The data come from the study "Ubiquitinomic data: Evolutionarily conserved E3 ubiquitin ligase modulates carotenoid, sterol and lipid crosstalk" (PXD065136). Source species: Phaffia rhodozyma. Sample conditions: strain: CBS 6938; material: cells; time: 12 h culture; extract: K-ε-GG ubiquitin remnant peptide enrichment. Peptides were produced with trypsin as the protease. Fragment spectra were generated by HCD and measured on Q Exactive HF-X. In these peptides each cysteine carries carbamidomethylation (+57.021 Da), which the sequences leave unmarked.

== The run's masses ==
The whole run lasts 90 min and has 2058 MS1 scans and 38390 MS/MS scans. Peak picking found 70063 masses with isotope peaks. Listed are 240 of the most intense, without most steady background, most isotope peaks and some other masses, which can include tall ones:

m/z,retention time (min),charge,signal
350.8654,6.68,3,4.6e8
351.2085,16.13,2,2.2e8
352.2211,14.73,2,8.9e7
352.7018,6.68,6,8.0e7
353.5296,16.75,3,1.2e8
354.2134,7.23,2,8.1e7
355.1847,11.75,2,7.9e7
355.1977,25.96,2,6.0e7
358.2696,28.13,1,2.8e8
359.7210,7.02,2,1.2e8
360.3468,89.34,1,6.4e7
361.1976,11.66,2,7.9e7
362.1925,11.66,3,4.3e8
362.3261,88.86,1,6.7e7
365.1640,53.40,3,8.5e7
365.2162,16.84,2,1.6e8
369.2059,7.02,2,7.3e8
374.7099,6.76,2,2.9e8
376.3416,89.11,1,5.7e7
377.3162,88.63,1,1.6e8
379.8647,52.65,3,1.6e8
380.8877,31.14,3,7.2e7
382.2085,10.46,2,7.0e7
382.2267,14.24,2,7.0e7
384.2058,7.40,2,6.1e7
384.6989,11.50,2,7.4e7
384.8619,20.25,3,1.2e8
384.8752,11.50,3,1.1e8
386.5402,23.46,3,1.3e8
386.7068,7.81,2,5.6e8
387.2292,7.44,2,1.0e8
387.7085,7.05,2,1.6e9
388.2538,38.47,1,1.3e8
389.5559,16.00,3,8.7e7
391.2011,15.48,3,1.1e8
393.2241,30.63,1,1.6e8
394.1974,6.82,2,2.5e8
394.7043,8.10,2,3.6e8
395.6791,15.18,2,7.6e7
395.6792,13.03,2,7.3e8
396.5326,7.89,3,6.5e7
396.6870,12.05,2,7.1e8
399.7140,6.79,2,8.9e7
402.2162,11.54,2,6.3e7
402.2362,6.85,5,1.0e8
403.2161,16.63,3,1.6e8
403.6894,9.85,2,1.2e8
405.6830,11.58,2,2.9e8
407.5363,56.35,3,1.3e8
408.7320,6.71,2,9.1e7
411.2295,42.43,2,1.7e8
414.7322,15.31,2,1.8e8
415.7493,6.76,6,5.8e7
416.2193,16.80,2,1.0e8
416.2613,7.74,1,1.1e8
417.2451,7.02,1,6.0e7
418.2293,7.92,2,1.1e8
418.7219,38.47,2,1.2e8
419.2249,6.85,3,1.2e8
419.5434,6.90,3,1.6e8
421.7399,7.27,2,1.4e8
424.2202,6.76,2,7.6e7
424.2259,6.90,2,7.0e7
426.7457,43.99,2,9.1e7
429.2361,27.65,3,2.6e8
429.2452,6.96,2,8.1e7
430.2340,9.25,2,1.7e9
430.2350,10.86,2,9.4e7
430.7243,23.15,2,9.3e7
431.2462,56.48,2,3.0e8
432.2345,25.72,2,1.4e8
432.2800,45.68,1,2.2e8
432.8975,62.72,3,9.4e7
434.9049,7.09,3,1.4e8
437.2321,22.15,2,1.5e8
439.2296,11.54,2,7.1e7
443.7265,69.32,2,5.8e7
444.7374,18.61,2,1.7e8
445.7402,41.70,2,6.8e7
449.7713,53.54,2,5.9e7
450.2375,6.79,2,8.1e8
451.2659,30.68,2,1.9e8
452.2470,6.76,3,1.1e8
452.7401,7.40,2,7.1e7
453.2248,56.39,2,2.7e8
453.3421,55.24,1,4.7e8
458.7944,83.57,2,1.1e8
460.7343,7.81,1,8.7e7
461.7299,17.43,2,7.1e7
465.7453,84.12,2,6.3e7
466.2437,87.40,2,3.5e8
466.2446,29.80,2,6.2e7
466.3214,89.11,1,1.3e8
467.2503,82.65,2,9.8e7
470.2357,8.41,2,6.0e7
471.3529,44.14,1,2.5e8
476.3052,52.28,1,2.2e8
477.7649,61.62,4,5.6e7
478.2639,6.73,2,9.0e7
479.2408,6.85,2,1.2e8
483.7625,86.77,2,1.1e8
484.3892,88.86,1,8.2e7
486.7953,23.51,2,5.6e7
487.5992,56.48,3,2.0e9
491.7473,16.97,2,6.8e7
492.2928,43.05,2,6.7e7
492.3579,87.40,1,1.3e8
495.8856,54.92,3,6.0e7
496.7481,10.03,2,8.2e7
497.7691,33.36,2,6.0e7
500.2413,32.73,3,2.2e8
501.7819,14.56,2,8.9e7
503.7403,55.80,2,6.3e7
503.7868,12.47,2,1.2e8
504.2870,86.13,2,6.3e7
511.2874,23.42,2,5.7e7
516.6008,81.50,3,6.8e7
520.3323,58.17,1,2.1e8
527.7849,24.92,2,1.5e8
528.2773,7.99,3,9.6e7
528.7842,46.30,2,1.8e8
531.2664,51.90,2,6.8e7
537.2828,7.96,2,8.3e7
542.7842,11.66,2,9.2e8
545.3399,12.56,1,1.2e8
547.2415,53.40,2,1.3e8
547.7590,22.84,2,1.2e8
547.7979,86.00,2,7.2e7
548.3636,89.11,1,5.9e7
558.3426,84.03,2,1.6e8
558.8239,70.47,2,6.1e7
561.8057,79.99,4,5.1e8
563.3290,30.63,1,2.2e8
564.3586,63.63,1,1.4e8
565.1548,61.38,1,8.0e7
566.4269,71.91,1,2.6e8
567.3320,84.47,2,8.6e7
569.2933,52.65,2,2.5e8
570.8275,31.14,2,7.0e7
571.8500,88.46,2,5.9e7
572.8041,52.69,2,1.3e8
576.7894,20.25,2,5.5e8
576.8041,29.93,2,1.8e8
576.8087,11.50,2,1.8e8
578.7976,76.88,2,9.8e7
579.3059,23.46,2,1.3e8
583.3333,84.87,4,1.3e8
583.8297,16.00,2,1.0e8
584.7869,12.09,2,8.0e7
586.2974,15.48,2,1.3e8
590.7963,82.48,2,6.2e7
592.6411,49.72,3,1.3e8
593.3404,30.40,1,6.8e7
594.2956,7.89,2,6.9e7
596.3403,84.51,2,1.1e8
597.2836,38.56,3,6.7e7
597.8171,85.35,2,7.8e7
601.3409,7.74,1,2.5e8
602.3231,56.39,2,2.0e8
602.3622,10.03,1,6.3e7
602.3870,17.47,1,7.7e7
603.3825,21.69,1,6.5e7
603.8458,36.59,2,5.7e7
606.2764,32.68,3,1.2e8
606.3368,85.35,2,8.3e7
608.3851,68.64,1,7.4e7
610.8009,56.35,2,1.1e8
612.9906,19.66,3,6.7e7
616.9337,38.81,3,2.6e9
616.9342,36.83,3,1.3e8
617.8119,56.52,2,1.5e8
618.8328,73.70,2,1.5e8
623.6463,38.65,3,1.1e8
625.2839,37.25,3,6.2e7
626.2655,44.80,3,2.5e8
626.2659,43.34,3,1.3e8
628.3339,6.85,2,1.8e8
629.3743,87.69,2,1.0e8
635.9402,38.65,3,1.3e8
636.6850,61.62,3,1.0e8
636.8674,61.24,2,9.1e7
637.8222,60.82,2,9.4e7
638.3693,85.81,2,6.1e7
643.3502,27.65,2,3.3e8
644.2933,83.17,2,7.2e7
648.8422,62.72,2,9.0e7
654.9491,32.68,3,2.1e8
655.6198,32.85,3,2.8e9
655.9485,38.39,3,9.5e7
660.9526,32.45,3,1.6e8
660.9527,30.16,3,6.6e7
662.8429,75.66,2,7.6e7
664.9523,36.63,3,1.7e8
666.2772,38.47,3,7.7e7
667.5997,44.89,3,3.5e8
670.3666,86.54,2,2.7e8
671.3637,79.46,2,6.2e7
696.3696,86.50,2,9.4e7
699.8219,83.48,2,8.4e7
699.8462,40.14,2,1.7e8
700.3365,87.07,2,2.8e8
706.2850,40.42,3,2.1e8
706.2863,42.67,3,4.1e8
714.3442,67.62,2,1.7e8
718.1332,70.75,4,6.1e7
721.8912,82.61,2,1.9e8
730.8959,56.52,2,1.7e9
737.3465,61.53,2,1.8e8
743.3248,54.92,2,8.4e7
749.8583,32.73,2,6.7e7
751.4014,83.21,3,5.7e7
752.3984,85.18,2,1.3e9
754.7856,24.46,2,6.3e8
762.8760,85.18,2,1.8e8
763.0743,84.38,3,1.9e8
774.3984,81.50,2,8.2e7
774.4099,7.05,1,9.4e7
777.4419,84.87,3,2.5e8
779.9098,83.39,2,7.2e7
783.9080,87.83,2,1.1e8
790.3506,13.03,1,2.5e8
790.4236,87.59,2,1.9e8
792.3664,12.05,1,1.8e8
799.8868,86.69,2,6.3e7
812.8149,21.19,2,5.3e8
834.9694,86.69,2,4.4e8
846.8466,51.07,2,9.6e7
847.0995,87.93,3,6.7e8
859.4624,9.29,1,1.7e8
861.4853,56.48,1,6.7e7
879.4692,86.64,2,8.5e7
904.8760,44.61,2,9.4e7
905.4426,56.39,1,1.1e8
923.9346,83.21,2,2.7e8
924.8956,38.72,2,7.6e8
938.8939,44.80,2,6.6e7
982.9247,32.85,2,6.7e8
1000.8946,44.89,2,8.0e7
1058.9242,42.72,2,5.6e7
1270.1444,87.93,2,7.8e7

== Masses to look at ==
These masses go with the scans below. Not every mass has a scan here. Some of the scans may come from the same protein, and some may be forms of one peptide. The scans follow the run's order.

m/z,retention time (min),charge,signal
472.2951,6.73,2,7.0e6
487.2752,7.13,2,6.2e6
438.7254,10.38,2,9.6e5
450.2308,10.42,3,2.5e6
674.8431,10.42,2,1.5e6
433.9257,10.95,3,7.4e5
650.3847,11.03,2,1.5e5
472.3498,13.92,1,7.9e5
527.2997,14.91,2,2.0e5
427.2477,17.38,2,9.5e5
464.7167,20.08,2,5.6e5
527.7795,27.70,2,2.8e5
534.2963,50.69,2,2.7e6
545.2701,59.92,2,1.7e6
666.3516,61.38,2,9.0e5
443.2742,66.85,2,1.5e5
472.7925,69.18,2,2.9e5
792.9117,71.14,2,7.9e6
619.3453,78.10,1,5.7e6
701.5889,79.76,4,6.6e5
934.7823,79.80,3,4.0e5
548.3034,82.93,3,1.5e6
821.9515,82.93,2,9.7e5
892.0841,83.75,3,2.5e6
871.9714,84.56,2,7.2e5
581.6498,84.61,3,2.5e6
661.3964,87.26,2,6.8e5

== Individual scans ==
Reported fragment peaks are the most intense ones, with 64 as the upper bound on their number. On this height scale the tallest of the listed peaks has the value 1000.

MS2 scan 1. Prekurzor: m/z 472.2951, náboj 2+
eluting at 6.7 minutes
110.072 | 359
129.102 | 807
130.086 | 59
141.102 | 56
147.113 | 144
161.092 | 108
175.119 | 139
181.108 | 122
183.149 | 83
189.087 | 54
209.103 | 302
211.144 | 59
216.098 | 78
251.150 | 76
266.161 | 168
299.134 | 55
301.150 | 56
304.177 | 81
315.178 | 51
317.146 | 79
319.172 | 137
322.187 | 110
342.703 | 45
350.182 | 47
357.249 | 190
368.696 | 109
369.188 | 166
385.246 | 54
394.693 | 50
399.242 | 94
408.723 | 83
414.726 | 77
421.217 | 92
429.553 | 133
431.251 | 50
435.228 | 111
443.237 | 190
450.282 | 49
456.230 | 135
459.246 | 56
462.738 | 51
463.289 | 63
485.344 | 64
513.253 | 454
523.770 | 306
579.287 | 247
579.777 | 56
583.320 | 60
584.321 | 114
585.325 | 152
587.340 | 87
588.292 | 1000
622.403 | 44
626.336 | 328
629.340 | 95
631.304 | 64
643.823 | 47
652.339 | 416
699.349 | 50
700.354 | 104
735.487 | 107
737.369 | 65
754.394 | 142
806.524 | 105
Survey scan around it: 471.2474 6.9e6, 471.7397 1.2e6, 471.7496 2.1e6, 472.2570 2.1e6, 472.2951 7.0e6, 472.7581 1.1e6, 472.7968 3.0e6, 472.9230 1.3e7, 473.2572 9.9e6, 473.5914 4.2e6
Match: HAIHKPIK (very high)
Protein: RP-S13, rpsM (A0A0F7SIK2, Phaffia rhodozyma)
Interpreted peaks:
110.072 → H immonium
129.102 → y1-H2O
130.086 → y1-NH3
147.113 → y1
181.108 → a2
209.103 → b2
304.177 → b3-H2O
322.187 → b3
342.703 → b6++
357.249 → y3
399.242 → b7++
431.251 → a4
450.282 → int. AIHK
459.246 → b4
463.289 → precursor-H2O++
485.344 → y4
587.340 → b5
622.403 → y5
735.487 → y6
806.524 → y7

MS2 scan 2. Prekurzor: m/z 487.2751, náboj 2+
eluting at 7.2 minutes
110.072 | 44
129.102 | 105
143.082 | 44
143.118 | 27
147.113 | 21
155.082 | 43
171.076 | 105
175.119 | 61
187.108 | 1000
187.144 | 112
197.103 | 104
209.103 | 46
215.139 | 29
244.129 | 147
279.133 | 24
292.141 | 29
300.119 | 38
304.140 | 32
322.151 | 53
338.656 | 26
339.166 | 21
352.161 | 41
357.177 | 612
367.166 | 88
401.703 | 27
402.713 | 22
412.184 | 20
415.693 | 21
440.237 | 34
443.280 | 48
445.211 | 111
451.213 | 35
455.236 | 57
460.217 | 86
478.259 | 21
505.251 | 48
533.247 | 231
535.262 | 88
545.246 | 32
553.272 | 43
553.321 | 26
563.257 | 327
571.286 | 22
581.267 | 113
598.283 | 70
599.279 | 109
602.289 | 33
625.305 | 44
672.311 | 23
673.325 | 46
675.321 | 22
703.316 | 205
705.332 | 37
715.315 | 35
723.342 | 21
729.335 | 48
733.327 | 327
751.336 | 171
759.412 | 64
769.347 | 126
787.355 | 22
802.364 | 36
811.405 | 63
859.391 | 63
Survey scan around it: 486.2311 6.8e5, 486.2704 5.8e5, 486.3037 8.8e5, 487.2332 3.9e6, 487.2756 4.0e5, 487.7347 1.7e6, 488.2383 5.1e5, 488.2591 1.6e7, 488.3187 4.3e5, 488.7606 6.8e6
Match: TLSQSGRPK (moderate)
Protein: Mfs general substrate transporter (A0A0F7SGM1, Phaffia rhodozyma), if the peptide is right
Interpreted peaks:
129.102 → y1-H2O
147.113 → y1
187.144 → a2
215.139 → b2
357.177 → b7-NH3++
759.412 → y7

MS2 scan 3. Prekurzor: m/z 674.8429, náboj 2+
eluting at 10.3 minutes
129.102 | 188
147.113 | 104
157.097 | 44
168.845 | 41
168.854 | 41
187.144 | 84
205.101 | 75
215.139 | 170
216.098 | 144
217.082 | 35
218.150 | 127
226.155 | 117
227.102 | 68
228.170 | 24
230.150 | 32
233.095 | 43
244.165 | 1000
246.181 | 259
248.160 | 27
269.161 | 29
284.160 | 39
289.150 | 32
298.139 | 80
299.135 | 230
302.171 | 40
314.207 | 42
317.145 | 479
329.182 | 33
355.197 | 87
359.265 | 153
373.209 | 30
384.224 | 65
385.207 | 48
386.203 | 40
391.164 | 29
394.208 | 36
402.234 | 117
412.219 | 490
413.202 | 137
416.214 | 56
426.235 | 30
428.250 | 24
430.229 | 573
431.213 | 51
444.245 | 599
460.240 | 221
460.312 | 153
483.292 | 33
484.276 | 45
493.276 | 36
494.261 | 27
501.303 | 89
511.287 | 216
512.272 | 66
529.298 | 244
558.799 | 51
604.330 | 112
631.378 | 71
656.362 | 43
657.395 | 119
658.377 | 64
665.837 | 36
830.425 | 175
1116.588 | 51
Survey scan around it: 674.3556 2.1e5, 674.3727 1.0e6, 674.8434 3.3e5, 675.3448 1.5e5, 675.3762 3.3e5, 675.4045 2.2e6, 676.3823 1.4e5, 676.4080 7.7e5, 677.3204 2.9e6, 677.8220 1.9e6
Match: TMGTKPEPGTTTK (high)
Protein: Iron/ascorbate family oxidoreductases (A0A0F7SU30, Phaffia rhodozyma)
Interpreted peaks:
129.102 → y1-H2O
147.113 → y1
205.101 → a2
230.150 → y2-H2O
233.095 → b2
248.160 → y2
391.164 → b4
558.799 → y11++
604.330 → y6
665.837 → precursor-H2O++
830.425 → y8
1116.588 → y11

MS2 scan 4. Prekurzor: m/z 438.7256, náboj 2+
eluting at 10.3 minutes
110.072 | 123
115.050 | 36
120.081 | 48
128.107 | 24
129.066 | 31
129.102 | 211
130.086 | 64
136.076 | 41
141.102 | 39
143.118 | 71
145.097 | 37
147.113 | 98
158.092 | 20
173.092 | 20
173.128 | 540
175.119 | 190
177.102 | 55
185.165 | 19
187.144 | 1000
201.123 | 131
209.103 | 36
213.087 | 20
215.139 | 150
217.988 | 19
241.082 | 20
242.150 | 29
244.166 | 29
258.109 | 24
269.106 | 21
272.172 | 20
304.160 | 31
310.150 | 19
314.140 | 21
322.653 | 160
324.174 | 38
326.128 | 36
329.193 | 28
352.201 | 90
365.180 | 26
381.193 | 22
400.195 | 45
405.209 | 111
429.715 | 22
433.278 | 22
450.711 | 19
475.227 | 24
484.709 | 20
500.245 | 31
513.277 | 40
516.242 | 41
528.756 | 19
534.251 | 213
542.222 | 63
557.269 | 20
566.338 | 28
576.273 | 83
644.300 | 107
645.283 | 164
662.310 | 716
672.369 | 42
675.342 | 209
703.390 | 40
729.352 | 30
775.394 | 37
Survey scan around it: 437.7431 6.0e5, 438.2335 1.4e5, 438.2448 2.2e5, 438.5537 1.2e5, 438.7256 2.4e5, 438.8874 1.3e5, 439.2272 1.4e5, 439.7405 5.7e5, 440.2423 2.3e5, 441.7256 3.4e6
Match: TLQETER (very high)
Protein: Nucleolar complex-associated protein 3 (A0A0F7SE91, Phaffia rhodozyma)
Interpreted peaks:
158.092 → y1-NH3
175.119 → y1
187.144 → a2
215.139 → b2
242.150 → int. LQ
258.109 → int. QE
304.160 → y2
322.653 → y5-H2O++
405.209 → y3
429.715 → precursor-H2O++
516.242 → y4-H2O
534.251 → y4
644.300 → y5-H2O
645.283 → y5-NH3
662.310 → y5
775.394 → y6

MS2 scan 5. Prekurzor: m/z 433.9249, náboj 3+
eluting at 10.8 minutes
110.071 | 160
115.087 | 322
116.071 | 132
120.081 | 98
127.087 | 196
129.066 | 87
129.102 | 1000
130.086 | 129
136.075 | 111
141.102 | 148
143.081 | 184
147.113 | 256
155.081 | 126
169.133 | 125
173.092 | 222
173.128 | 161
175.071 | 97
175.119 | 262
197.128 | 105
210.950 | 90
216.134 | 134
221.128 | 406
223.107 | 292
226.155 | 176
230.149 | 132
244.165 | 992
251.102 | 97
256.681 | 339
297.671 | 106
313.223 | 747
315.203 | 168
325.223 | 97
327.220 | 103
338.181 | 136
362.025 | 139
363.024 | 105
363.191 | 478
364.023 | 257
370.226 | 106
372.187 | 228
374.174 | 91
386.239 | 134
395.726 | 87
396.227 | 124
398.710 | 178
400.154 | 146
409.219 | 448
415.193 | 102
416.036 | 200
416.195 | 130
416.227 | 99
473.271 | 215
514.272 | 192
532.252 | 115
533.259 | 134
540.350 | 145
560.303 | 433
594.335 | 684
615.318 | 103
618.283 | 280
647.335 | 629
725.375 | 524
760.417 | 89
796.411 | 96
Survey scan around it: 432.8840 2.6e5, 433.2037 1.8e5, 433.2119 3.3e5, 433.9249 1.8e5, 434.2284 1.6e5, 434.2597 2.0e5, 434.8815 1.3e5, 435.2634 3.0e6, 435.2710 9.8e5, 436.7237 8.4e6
Match: SKKPVLSSSAAPK (very high)
Protein: Nucleolar complex-associated protein 3 (A0A0F7SE91, Phaffia rhodozyma)
Interpreted peaks:
129.102 → y1-H2O
130.086 → y1-NH3
147.113 → y1
216.134 → b2
226.155 → y2-H2O
244.165 → y2
315.203 → y3
325.223 → int. KPV
327.220 → b6++
386.239 → y4
473.271 → y5
540.350 → b5
560.303 → y6
647.335 → y7
760.417 → y8

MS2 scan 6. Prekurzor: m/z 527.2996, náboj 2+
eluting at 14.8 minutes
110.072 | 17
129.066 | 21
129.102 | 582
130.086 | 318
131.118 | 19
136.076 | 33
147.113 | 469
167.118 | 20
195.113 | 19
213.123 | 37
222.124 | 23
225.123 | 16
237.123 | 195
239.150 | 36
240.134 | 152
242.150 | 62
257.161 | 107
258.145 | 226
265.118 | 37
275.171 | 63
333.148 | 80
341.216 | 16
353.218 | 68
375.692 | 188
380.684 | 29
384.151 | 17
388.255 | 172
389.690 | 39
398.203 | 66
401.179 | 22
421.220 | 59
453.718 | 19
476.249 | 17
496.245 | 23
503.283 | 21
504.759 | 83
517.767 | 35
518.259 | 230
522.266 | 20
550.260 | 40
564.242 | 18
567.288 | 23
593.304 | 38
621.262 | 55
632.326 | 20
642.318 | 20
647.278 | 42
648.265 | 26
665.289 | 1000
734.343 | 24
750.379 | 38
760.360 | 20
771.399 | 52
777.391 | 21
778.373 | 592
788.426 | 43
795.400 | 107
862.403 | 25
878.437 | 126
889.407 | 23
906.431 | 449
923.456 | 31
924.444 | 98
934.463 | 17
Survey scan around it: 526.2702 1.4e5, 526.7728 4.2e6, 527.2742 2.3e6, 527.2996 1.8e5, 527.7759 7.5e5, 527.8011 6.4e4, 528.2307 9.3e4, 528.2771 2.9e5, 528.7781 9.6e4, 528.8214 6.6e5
Match: SESIKPAPPK (low)
Protein: Nucleolar complex-associated protein 3 (A0A0F7SE91, Phaffia rhodozyma), if the peptide is right
Interpreted peaks:
129.102 → y1-H2O
130.086 → y1-NH3
147.113 → y1
341.216 → y3
Probably co-isolated: TYREDLQK/2 at m/z 526.77, with b2 265.118, y2 275.171, y3 388.255, b3 421.220, y4 503.283, b4 550.260, y5 632.326, b5 665.289, b6 778.373, y6 788.426, b7 906.431

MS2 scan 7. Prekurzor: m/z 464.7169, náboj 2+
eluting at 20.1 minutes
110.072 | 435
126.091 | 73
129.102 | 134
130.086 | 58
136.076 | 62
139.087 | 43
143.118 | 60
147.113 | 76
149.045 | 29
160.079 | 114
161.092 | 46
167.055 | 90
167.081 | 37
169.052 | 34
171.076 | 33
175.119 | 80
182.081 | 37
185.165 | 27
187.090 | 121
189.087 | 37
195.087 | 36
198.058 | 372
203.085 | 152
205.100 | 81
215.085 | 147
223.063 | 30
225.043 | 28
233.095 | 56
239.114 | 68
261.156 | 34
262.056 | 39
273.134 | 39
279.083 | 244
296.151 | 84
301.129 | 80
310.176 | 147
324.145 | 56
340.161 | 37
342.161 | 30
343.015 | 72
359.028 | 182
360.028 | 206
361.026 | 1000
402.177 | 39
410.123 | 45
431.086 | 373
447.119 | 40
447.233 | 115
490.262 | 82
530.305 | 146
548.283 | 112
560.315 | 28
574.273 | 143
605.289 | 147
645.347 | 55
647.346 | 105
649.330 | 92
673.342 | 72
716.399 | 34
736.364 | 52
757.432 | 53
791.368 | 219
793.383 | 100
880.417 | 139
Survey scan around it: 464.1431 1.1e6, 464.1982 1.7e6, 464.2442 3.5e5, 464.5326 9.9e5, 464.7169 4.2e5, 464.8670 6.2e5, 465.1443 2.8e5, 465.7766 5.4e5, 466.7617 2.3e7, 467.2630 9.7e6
Match: HWDESVR (high)
Protein: Nucleolar complex-associated protein 3 (A0A0F7SE91, Phaffia rhodozyma)
Interpreted peaks:
110.072 → H immonium
175.119 → y1
296.151 → a2
324.145 → b2
490.262 → y4
605.289 → y5
791.368 → y6

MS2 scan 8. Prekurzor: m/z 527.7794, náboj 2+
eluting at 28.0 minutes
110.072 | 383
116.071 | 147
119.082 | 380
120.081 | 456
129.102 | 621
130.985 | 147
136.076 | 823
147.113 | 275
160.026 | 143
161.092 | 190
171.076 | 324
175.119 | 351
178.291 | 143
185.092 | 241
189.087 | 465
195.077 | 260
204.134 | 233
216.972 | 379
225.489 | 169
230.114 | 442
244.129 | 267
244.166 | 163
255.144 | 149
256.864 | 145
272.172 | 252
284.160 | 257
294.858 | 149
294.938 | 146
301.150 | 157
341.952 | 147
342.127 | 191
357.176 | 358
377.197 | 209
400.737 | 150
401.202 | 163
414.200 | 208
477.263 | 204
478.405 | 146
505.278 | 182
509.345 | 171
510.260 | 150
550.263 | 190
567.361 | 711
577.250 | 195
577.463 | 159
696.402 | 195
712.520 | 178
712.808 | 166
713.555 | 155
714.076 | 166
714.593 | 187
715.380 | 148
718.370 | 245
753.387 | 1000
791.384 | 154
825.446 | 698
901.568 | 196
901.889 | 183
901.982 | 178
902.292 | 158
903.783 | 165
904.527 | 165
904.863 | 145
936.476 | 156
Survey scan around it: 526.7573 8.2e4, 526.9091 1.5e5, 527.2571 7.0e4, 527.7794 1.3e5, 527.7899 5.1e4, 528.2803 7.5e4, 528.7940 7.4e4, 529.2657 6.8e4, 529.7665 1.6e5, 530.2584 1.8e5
Match: TQEEPVVPR (very high)
Protein: Sucrose transporter and related proteins (A0A0F7SLC2, Phaffia rhodozyma)
Interpreted peaks:
175.119 → y1
230.114 → b2
255.144 → y2-NH3
272.172 → y2
342.127 → b3-NH3
567.361 → y5
696.402 → y6
825.446 → y7
936.476 → y8-NH3

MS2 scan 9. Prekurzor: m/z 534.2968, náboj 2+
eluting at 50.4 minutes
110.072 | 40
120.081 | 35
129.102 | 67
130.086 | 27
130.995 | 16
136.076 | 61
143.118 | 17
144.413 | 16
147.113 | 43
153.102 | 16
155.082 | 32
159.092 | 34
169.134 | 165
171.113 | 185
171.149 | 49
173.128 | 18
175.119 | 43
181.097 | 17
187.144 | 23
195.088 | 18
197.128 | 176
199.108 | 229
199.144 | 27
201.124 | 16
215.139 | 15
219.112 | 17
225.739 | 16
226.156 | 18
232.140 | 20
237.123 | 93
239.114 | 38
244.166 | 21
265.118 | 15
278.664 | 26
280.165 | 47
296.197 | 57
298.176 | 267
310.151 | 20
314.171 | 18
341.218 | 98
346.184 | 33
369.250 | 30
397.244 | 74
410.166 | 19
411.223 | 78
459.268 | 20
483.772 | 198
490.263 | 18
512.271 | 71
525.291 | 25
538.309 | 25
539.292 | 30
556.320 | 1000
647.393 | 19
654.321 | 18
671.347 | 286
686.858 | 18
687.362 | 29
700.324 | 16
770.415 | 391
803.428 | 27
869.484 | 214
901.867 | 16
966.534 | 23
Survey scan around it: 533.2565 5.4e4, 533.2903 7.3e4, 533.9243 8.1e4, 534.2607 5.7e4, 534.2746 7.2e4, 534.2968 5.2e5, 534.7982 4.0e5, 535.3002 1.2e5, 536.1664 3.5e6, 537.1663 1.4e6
Match: TPVVDPLGNR (very high)
Protein: RP-S13, rpsM (A0A0F7SIK2, Phaffia rhodozyma)
Interpreted peaks:
169.134 → int. PV-CO
171.113 → a2
171.149 → int. VV-CO
175.119 → y1
181.097 → b2-H2O
197.128 → int. PV
199.108 → b2
199.144 → int. VV
278.664 → y5++
280.165 → b3-H2O
296.197 → int. PVV
298.176 → b3
314.171 → int. VVD
346.184 → y3
369.250 → a4
397.244 → b4
411.223 → int. PVVD
459.268 → y4
483.772 → y9++
512.271 → b5
525.291 → precursor-H2O++
539.292 → y5-NH3
556.320 → y5
654.321 → y6-NH3
671.347 → y6
770.415 → y7
869.484 → y8
966.534 → y9

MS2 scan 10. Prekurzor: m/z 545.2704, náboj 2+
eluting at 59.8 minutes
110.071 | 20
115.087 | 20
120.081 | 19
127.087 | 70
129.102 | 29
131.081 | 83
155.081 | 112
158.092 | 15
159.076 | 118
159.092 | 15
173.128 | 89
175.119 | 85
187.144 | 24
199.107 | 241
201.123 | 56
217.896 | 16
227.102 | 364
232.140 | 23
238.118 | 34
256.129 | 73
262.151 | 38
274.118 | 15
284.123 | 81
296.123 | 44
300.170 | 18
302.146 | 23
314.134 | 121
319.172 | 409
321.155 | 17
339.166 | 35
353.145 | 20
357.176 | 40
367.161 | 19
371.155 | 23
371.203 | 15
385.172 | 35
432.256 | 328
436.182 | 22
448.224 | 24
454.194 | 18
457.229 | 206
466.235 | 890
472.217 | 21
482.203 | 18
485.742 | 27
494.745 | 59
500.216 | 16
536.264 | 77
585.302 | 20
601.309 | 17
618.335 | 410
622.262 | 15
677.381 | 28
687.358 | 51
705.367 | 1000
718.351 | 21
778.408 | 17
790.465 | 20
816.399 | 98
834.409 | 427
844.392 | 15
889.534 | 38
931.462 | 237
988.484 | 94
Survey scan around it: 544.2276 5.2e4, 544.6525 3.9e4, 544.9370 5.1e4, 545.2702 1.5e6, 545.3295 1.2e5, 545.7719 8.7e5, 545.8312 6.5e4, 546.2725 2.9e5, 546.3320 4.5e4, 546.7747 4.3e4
Match: TGPESWLGSR (very high)
Protein: Iron/ascorbate family oxidoreductases (A0A0F7SU30, Phaffia rhodozyma)
Interpreted peaks:
127.087 → int. GP-CO
131.081 → a2
155.081 → int. GP
158.092 → y1-NH3
159.076 → b2
159.092 → W immonium
175.119 → y1
199.107 → int. PE-CO
227.102 → int. PE
238.118 → b3-H2O
256.129 → b3
262.151 → y2
274.118 → int. SW
284.123 → int. GPE
296.123 → int. PES-H2O
300.170 → int. WL
302.146 → y3-NH3
314.134 → int. PES
319.172 → y3
357.176 → a4
367.161 → b4-H2O
371.155 → int. GPES
385.172 → b4
432.256 → y4
454.194 → b5-H2O
457.229 → y8-H2O++
466.235 → y8++
485.742 → y9-H2O++
494.745 → y9++
500.216 → int. PESW
536.264 → precursor-H2O++
601.309 → y5-NH3
618.335 → y5
687.358 → y6-H2O
705.367 → y6
816.399 → y7-H2O
834.409 → y7
931.462 → y8
988.484 → y9

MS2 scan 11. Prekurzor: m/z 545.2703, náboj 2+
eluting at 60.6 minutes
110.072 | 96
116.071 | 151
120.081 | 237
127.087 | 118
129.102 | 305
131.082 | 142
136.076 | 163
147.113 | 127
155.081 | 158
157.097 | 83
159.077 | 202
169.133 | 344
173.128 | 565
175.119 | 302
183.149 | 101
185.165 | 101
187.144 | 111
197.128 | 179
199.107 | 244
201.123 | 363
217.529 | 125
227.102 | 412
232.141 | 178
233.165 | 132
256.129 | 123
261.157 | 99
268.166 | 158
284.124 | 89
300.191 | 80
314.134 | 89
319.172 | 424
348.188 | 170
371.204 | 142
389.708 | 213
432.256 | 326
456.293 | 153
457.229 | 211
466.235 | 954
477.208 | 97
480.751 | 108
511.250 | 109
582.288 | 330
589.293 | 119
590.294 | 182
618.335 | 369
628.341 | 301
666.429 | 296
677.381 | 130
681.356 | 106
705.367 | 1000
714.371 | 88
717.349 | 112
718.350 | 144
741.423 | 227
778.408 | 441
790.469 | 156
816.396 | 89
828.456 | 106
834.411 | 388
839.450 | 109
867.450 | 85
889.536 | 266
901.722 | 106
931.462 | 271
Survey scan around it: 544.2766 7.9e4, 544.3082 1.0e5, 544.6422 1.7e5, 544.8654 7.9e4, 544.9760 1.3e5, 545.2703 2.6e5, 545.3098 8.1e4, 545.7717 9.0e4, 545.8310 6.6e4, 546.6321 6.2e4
The same precursor as scan 10. Recurring here: that scan's y1, y3, y4, y5, y6, y7, y8 and y8++.
Match: TGPESWLGSR (very high)
Protein: Iron/ascorbate family oxidoreductases (A0A0F7SU30, Phaffia rhodozyma)
Interpreted peaks:
131.082 → a2
159.077 → b2
175.119 → y1
256.129 → b3
284.124 → int. GPE
314.134 → int. PES
319.172 → y3
432.256 → y4
457.229 → y8-H2O++
466.235 → y8++
618.335 → y5
705.367 → y6
816.396 → y7-H2O
834.411 → y7
931.462 → y8

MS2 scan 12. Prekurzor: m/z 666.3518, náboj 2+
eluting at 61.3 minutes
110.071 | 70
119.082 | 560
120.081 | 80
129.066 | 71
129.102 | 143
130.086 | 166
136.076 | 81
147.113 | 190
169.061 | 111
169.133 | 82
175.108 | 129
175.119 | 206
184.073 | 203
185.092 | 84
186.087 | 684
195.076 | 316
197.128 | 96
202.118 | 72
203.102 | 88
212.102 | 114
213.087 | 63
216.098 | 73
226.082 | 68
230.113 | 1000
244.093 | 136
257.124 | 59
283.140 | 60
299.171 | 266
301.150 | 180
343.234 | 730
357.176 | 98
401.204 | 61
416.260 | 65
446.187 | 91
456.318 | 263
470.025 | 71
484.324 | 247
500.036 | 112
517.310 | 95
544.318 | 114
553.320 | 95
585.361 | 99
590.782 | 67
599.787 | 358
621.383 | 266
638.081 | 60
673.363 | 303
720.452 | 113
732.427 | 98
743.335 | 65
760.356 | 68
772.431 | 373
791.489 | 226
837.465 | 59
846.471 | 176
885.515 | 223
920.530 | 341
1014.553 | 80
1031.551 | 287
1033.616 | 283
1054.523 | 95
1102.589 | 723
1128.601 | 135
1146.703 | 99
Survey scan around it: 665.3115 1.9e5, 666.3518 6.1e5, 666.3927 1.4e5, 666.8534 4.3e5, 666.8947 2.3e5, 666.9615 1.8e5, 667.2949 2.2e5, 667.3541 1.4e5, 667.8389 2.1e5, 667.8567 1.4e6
Match: TQAGQNFELPVK (very high)
Protein: NADH-ubiquinone oxidoreductase 78 kDa subunit, mitochondrial (A0A0F7SNQ9, Phaffia rhodozyma)
Interpreted peaks:
120.081 → F immonium
129.102 → y1-H2O
130.086 → y1-NH3
147.113 → y1
202.118 → a2
212.102 → b2-H2O
213.087 → b2-NH3
230.113 → b2
257.124 → int. QAG
283.140 → b3-H2O
301.150 → b3
343.234 → y3
456.318 → y4
585.361 → y5
732.427 → y6
846.471 → y7
1031.551 → y9
1102.589 → y10
Probably co-isolated: GQILEAVHPVIR/2 at m/z 666.39, with y1 175.119, b2 186.087, b3 299.171, y4 484.324, y5 621.383, y6 720.452, y7 791.489, y8 920.530, y9 1033.616, y10 1146.703

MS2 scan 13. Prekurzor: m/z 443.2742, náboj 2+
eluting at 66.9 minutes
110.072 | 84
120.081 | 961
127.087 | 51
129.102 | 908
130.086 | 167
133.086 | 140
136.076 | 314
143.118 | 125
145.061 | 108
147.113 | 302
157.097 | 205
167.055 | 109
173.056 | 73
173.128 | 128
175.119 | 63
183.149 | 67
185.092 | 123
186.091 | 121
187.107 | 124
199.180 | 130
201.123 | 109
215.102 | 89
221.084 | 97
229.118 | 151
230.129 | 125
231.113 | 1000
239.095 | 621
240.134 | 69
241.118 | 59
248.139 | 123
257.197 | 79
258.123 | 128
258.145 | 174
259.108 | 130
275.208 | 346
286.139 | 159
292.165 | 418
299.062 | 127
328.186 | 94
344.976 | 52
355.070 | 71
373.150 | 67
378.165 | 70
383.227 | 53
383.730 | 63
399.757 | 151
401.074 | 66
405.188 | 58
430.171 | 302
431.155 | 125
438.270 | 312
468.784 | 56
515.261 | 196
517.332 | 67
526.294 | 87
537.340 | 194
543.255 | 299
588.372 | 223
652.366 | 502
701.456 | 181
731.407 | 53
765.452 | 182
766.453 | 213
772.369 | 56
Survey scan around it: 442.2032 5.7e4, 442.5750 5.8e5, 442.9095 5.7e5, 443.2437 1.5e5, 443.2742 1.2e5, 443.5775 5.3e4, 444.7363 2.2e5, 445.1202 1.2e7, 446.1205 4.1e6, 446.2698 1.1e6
Match: SPLASLGIK (high)
Protein: Nucleolar complex-associated protein 3 (A0A0F7SE91, Phaffia rhodozyma)
Interpreted peaks:
129.102 → y1-H2O
130.086 → y1-NH3
147.113 → y1
157.097 → a2
185.092 → b2
399.757 → y8++
517.332 → y5
588.372 → y6
701.456 → y7

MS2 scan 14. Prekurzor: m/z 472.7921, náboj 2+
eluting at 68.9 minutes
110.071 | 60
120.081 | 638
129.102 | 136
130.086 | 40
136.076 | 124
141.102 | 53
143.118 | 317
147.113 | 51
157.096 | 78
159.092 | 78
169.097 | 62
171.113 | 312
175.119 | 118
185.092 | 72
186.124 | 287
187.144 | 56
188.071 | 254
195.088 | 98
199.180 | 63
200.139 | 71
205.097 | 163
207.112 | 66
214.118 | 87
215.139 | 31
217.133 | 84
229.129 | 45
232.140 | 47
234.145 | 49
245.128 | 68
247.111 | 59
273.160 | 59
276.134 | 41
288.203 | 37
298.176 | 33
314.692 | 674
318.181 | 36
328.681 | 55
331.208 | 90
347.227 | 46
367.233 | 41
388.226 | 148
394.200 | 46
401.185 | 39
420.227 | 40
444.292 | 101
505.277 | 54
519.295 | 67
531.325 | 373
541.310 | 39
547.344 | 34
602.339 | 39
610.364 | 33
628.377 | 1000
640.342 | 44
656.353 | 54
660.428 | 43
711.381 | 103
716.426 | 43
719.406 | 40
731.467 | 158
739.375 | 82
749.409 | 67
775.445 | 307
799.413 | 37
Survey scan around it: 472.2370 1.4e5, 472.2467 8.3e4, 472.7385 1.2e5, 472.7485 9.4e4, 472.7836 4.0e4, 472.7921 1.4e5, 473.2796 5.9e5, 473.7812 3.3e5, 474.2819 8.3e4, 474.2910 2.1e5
Match: NVALSILSK (high)
Protein: Iron/ascorbate family oxidoreductases (A0A0F7SU30, Phaffia rhodozyma)
Interpreted peaks:
129.102 → y1-H2O
130.086 → y1-NH3
147.113 → y1
186.124 → a2
214.118 → b2
234.145 → y2
347.227 → y3
547.344 → y5
660.428 → y6
731.467 → y7

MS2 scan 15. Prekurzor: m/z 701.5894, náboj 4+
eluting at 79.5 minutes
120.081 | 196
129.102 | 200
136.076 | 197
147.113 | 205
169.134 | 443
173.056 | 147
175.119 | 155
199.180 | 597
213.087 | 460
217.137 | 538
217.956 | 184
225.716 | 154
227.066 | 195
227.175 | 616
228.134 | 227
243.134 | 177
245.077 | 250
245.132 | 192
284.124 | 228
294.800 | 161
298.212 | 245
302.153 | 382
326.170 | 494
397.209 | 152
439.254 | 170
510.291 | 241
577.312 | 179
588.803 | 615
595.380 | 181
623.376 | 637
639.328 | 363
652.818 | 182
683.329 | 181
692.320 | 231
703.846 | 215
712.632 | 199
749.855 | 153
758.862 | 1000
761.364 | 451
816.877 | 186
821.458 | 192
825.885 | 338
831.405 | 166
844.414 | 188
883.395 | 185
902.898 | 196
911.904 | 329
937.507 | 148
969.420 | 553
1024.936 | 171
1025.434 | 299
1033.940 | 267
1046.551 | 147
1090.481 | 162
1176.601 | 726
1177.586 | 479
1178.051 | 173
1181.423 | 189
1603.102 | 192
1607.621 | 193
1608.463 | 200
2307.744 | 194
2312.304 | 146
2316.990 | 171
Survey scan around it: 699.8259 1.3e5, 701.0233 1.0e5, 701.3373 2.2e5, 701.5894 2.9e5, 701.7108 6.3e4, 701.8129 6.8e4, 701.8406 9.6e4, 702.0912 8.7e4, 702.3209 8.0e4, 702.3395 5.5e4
Match: LLAPDLLEDGDEDETPEEK(gg)EFRK selected as M+1 (very high)
Protein: Sucrose transporter and related proteins (A0A0F7SLC2, Phaffia rhodozyma)
Interpreted peaks:
120.081 → F immonium
129.102 → y1-H2O
147.113 → y1
173.056 → int. DG
199.180 → a2
213.087 → int. PD
227.066 → int. ED-H2O
227.175 → b2
243.134 → int. LE
245.077 → int. ED
284.124 → int. APD
298.212 → b3
326.170 → int. PDL
397.209 → int. LAPD
439.254 → int. PDLL
510.291 → b5
588.803 → y8++
595.380 → a6
623.376 → b6
639.328 → y9++
703.846 → y10++
761.364 → y11++
816.877 → y12-H2O++
821.458 → y5
825.885 → y12++
883.395 → y13++
902.898 → y14-H2O++
911.904 → y14++
969.420 → y15++
1024.936 → y16-H2O++
1025.434 → y16-NH3++
1033.940 → y16++
1090.481 → y17++
1176.601 → y8

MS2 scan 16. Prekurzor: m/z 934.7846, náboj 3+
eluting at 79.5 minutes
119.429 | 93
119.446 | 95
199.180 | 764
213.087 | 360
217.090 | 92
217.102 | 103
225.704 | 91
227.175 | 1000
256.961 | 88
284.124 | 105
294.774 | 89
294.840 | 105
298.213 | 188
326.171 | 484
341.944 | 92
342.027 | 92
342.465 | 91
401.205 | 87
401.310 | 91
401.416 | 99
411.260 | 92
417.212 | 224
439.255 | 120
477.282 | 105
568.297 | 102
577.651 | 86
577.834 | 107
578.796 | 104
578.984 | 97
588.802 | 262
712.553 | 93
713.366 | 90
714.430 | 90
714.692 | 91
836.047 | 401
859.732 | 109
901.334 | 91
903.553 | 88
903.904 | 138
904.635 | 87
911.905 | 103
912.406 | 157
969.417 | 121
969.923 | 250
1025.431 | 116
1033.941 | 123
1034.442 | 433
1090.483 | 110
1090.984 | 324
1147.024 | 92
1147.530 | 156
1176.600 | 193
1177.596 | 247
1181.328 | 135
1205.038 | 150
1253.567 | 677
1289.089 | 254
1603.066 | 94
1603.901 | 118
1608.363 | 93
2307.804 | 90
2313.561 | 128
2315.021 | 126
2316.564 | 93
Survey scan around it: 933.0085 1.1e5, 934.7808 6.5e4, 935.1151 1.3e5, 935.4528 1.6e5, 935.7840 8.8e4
Match: LLAPDLLEDGDEDETPEEKEFRK(gg) (low) or LLAPDLLEDGDEDETPEEK(gg)EFRK (low)
Same sequence; the site is what is uncertain.
Protein: Sucrose transporter and related proteins (A0A0F7SLC2, Phaffia rhodozyma)
Interpreted peaks under the best match:
199.180 → a2
227.175 → b2
284.124 → int. APD
298.213 → b3
326.171 → int. PDL
439.255 → int. PDLL
568.297 → int. PDLLE
588.802 → y8++
911.905 → y14++
912.406 → y14++ M+1
969.417 → y15++
969.923 → y15++ M+1
1025.431 → y16-NH3++
1033.941 → y16++
1090.483 → y17++
1147.024 → y18++
1147.530 → y18++ M+1
1176.600 → y8
1177.596 → y8 M+1

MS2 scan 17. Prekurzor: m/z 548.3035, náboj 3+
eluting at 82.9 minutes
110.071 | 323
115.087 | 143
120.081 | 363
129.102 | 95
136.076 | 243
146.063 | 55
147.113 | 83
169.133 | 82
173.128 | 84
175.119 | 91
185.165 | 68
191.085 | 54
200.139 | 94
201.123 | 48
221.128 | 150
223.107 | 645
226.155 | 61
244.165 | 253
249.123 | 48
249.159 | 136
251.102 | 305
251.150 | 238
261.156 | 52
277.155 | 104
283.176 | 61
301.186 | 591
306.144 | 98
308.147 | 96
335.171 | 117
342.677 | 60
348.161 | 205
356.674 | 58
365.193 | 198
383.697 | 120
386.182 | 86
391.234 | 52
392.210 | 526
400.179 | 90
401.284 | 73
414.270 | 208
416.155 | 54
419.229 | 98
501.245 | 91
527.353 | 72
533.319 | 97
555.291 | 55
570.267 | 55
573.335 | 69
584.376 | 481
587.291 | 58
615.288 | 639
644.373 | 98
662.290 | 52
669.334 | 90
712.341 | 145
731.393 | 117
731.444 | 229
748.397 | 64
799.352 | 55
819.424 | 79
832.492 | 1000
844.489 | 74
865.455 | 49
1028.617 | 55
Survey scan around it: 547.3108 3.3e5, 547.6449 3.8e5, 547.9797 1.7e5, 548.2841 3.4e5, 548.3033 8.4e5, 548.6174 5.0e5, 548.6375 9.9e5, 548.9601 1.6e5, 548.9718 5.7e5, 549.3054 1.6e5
Match: SYLHNPVTFGLIGPK (very high)
Protein: NADH-ubiquinone oxidoreductase 78 kDa subunit, mitochondrial (A0A0F7SNQ9, Phaffia rhodozyma)
Interpreted peaks:
110.071 → H immonium
120.081 → F immonium
129.102 → y1-H2O
136.076 → Y immonium
147.113 → y1
173.128 → int. VT-CO
201.123 → int. VT
221.128 → int. TF-CO
223.107 → a2
226.155 → y2-H2O
244.165 → y2
249.123 → int. TF
249.159 → int. YL-CO
251.102 → b2
251.150 → int. LH
277.155 → int. YL
283.176 → y3-H2O
301.186 → y3
306.144 → int. TFG
308.147 → b5++
348.161 → b6-NH3++
356.674 → b6++
365.193 → int. LHN
414.270 → y4
419.229 → int. TFGL
501.245 → b4
527.353 → y5
584.376 → y6
587.291 → a5
615.288 → b5
712.341 → b6
731.444 → y7
832.492 → y8
1028.617 → y10

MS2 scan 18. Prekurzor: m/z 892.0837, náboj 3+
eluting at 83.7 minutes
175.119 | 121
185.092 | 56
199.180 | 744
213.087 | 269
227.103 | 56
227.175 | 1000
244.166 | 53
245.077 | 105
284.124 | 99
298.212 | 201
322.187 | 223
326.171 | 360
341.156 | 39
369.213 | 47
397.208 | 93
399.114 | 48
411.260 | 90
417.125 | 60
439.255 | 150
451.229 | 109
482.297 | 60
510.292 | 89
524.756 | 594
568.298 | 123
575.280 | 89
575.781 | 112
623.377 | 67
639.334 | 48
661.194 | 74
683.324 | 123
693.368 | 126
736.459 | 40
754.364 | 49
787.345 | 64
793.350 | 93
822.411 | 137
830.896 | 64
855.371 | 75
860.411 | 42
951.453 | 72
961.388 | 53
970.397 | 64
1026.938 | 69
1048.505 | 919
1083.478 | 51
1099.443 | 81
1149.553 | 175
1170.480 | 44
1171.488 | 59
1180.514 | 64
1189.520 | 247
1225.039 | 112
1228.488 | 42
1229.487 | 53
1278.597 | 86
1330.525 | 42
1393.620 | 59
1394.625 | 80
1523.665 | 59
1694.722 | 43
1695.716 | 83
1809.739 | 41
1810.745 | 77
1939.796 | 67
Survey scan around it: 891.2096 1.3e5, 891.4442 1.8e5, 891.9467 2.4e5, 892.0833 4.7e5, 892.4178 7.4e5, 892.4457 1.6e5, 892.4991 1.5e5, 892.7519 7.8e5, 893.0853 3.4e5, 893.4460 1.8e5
Match: LLAPDLLEDGDEDETPEEK(gg)EFR (very high)
Protein: Sucrose transporter and related proteins (A0A0F7SLC2, Phaffia rhodozyma)
Interpreted peaks:
175.119 → y1
185.092 → int. PD-CO
199.180 → a2
213.087 → int. PD
227.103 → int. PE
227.175 → b2
245.077 → int. ED
284.124 → int. APD
298.212 → b3
322.187 → y2
326.171 → int. PDL
397.208 → int. LAPD
417.125 → int. EDGD
439.255 → int. PDLL
451.229 → y3
482.297 → a5
510.292 → b5
524.756 → y7++
568.298 → int. PDLLE
575.280 → y8++
575.781 → y8++ M+1
623.377 → b6
683.324 → int. PDLLED
693.368 → y4
736.459 → b7
822.411 → y5
951.453 → y6
961.388 → y15-NH3++
1048.505 → y7
1149.553 → y8
1180.514 → y19-NH3++
1278.597 → y9
1393.620 → y10
1394.625 → y10 M+1
1694.722 → y13
1695.716 → y13 M+1
1809.739 → y14
1810.745 → y14 M+1

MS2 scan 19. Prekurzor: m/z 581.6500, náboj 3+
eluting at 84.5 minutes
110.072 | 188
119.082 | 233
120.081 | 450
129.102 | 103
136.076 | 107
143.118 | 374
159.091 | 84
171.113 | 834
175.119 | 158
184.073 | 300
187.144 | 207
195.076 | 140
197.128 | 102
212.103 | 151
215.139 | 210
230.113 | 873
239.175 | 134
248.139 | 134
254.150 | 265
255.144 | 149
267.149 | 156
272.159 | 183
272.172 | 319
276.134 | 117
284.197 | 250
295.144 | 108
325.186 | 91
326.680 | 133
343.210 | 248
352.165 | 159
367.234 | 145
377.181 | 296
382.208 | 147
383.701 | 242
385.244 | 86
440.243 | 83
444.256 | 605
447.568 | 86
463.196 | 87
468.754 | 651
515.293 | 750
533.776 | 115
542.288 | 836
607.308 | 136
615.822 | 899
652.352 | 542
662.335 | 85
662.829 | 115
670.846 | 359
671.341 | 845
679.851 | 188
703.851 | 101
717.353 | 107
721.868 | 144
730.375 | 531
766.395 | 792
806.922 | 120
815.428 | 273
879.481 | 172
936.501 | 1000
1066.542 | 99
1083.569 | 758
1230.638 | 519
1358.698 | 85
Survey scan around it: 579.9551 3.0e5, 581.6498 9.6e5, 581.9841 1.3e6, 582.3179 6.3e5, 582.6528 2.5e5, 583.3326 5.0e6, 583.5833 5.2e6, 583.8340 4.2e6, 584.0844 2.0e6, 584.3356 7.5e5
Match: IGLTQFFGINHATAPR (very high)
Protein: RP-S13, rpsM (A0A0F7SIK2, Phaffia rhodozyma)
Interpreted peaks:
110.072 → H immonium
120.081 → F immonium
143.118 → a2
171.113 → b2
175.119 → y1
187.144 → int. LT-CO
197.128 → int. LT-H2O
212.103 → int. TQ-H2O
215.139 → int. LT
230.113 → int. TQ
248.139 → int. QF-CO
254.150 → int. GLT-H2O
255.144 → y2-NH3
267.149 → int. FF-CO
272.159 → int. GLT
272.172 → y2
276.134 → int. QF
284.197 → b3
295.144 → int. FF
326.680 → y6++
343.210 → y3
352.165 → int. FFG
367.234 → b4-H2O
377.181 → int. TQF
383.701 → y7++
385.244 → b4
440.243 → y8++
444.256 → y4
468.754 → y9++
515.293 → y5
533.776 → y10-NH3++
542.288 → y10++
607.308 → y11-NH3++
615.822 → y11++
652.352 → y6
670.846 → y12-H2O++
671.341 → y12-NH3++
679.851 → y12++
721.868 → y13-NH3++
730.375 → y13++
766.395 → y7
806.922 → y15-NH3++
815.428 → y15++
879.481 → y8
936.501 → y9
1066.542 → y10-NH3
1083.569 → y10
1230.638 → y11
1358.698 → y12

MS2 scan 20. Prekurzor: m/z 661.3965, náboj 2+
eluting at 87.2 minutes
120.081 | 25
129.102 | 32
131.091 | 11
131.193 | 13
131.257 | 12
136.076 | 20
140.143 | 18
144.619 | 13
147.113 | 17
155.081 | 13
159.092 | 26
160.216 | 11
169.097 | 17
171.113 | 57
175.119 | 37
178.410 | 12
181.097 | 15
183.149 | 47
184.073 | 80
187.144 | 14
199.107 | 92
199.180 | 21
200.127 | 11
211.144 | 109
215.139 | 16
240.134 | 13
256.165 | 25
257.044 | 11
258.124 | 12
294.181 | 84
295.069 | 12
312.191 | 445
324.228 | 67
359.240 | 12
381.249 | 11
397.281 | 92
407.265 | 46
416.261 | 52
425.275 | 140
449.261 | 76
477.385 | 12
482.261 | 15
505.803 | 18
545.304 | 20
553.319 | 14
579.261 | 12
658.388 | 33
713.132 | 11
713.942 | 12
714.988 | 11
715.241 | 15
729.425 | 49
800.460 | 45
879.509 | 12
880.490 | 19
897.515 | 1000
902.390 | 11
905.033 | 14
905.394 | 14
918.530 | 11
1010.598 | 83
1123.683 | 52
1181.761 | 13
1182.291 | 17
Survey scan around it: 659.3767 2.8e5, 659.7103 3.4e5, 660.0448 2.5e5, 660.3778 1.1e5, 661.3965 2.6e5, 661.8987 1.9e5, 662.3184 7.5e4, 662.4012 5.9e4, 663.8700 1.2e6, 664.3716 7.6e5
Match: TPLLPAALEGLAR (very high)
Protein: Nucleolar complex-associated protein 3 (A0A0F7SE91, Phaffia rhodozyma)
Interpreted peaks:
169.097 → int. PA
171.113 → a2
175.119 → y1
181.097 → b2-H2O
183.149 → int. PL-CO
199.107 → b2
211.144 → int. PL
240.134 → int. PAA
256.165 → int. AAL
294.181 → b3-H2O
312.191 → b3
324.228 → int. PLL
359.240 → y3
397.281 → a4
407.265 → b4-H2O
416.261 → y4
425.275 → b4
449.261 → y9++
482.261 → int. PAALE
505.803 → y10++
545.304 → y5
658.388 → y6
729.425 → y7
800.460 → y8
879.509 → y9-H2O
880.490 → y9-NH3
897.515 → y9
1010.598 → y10
1123.683 → y11

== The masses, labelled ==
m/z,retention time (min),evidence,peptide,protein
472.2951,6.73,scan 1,HAIHKPIK,"RP-S13, rpsM (A0A0F7SIK2)"
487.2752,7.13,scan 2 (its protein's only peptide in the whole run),TLSQSGRPK (uncertain),"Mfs general substrate transporter (A0A0F7SGM1), if the peptide is right (rests on one peptide)"
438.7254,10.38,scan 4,TLQETER,Nucleolar complex-associated protein 3 (A0A0F7SE91)
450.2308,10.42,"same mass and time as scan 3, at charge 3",TMGTKPEPGTTTK,Iron/ascorbate family oxidoreductases (A0A0F7SU30)
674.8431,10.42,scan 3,TMGTKPEPGTTTK,Iron/ascorbate family oxidoreductases (A0A0F7SU30)
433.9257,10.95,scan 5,SKKPVLSSSAAPK,Nucleolar complex-associated protein 3 (A0A0F7SE91)
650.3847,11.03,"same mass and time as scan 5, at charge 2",SKKPVLSSSAAPK,Nucleolar complex-associated protein 3 (A0A0F7SE91)
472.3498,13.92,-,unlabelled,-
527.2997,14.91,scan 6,SESIKPAPPK (uncertain),"Nucleolar complex-associated protein 3 (A0A0F7SE91), if the peptide is right"
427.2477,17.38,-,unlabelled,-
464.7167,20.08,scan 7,HWDESVR,Nucleolar complex-associated protein 3 (A0A0F7SE91)
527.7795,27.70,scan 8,TQEEPVVPR,Sucrose transporter and related proteins (A0A0F7SLC2)
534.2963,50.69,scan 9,TPVVDPLGNR,"RP-S13, rpsM (A0A0F7SIK2)"
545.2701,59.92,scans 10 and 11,TGPESWLGSR,Iron/ascorbate family oxidoreductases (A0A0F7SU30)
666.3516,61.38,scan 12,TQAGQNFELPVK,"NADH-ubiquinone oxidoreductase 78 kDa subunit, mitochondrial (A0A0F7SNQ9)"
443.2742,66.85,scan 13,SPLASLGIK,Nucleolar complex-associated protein 3 (A0A0F7SE91)
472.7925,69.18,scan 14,NVALSILSK,Iron/ascorbate family oxidoreductases (A0A0F7SU30)
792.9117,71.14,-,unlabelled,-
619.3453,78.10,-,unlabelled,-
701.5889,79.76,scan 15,LLAPDLLEDGDEDETPEEK(gg)EFRK selected as M+1,Sucrose transporter and related proteins (A0A0F7SLC2)
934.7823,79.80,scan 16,LLAPDLLEDGDEDETPEEKEFRK(gg) (site uncertain),Sucrose transporter and related proteins (A0A0F7SLC2)
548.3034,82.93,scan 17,SYLHNPVTFGLIGPK,"NADH-ubiquinone oxidoreductase 78 kDa subunit, mitochondrial (A0A0F7SNQ9)"
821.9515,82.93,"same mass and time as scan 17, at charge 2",SYLHNPVTFGLIGPK,"NADH-ubiquinone oxidoreductase 78 kDa subunit, mitochondrial (A0A0F7SNQ9)"
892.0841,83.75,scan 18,LLAPDLLEDGDEDETPEEK(gg)EFR,Sucrose transporter and related proteins (A0A0F7SLC2)
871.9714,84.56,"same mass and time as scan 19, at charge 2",IGLTQFFGINHATAPR,"RP-S13, rpsM (A0A0F7SIK2)"
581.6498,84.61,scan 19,IGLTQFFGINHATAPR,"RP-S13, rpsM (A0A0F7SIK2)"
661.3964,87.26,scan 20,TPLLPAALEGLAR,Nucleolar complex-associated protein 3 (A0A0F7SE91)

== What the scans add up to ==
- Scans 1, 9 and 19: 3 peptides of RP-S13, rpsM (A0A0F7SIK2, Phaffia rhodozyma). These scans cover residues 16-31, 71-80 and 133-140 of its 190 residues.
- Scans 3, 10, 11 and 14: 3 peptides of Iron/ascorbate family oxidoreductases (A0A0F7SU30, Phaffia rhodozyma). These scans cover residues 154-162, 311-323 and 339-348 of its 361 residues.
- Scans 4, 5, 7, 13 and 20: 5 peptides of Nucleolar complex-associated protein 3 (A0A0F7SE91, Phaffia rhodozyma). These scans cover residues 20-32, 114-120, 460-468, 661-673 and 902-908 of its 920 residues. Scan 6 may belong here too.
- Scans 8, 15, 16 and 18: 3 peptides of Sucrose transporter and related proteins (A0A0F7SLC2, Phaffia rhodozyma). These scans cover residues 436-458 and 555-563 of its 736 residues.
- Scans 12 and 17: 2 peptides of NADH-ubiquinone oxidoreductase 78 kDa subunit, mitochondrial (A0A0F7SNQ9, Phaffia rhodozyma). These scans cover residues 429-443 and 692-703 of its 751 residues.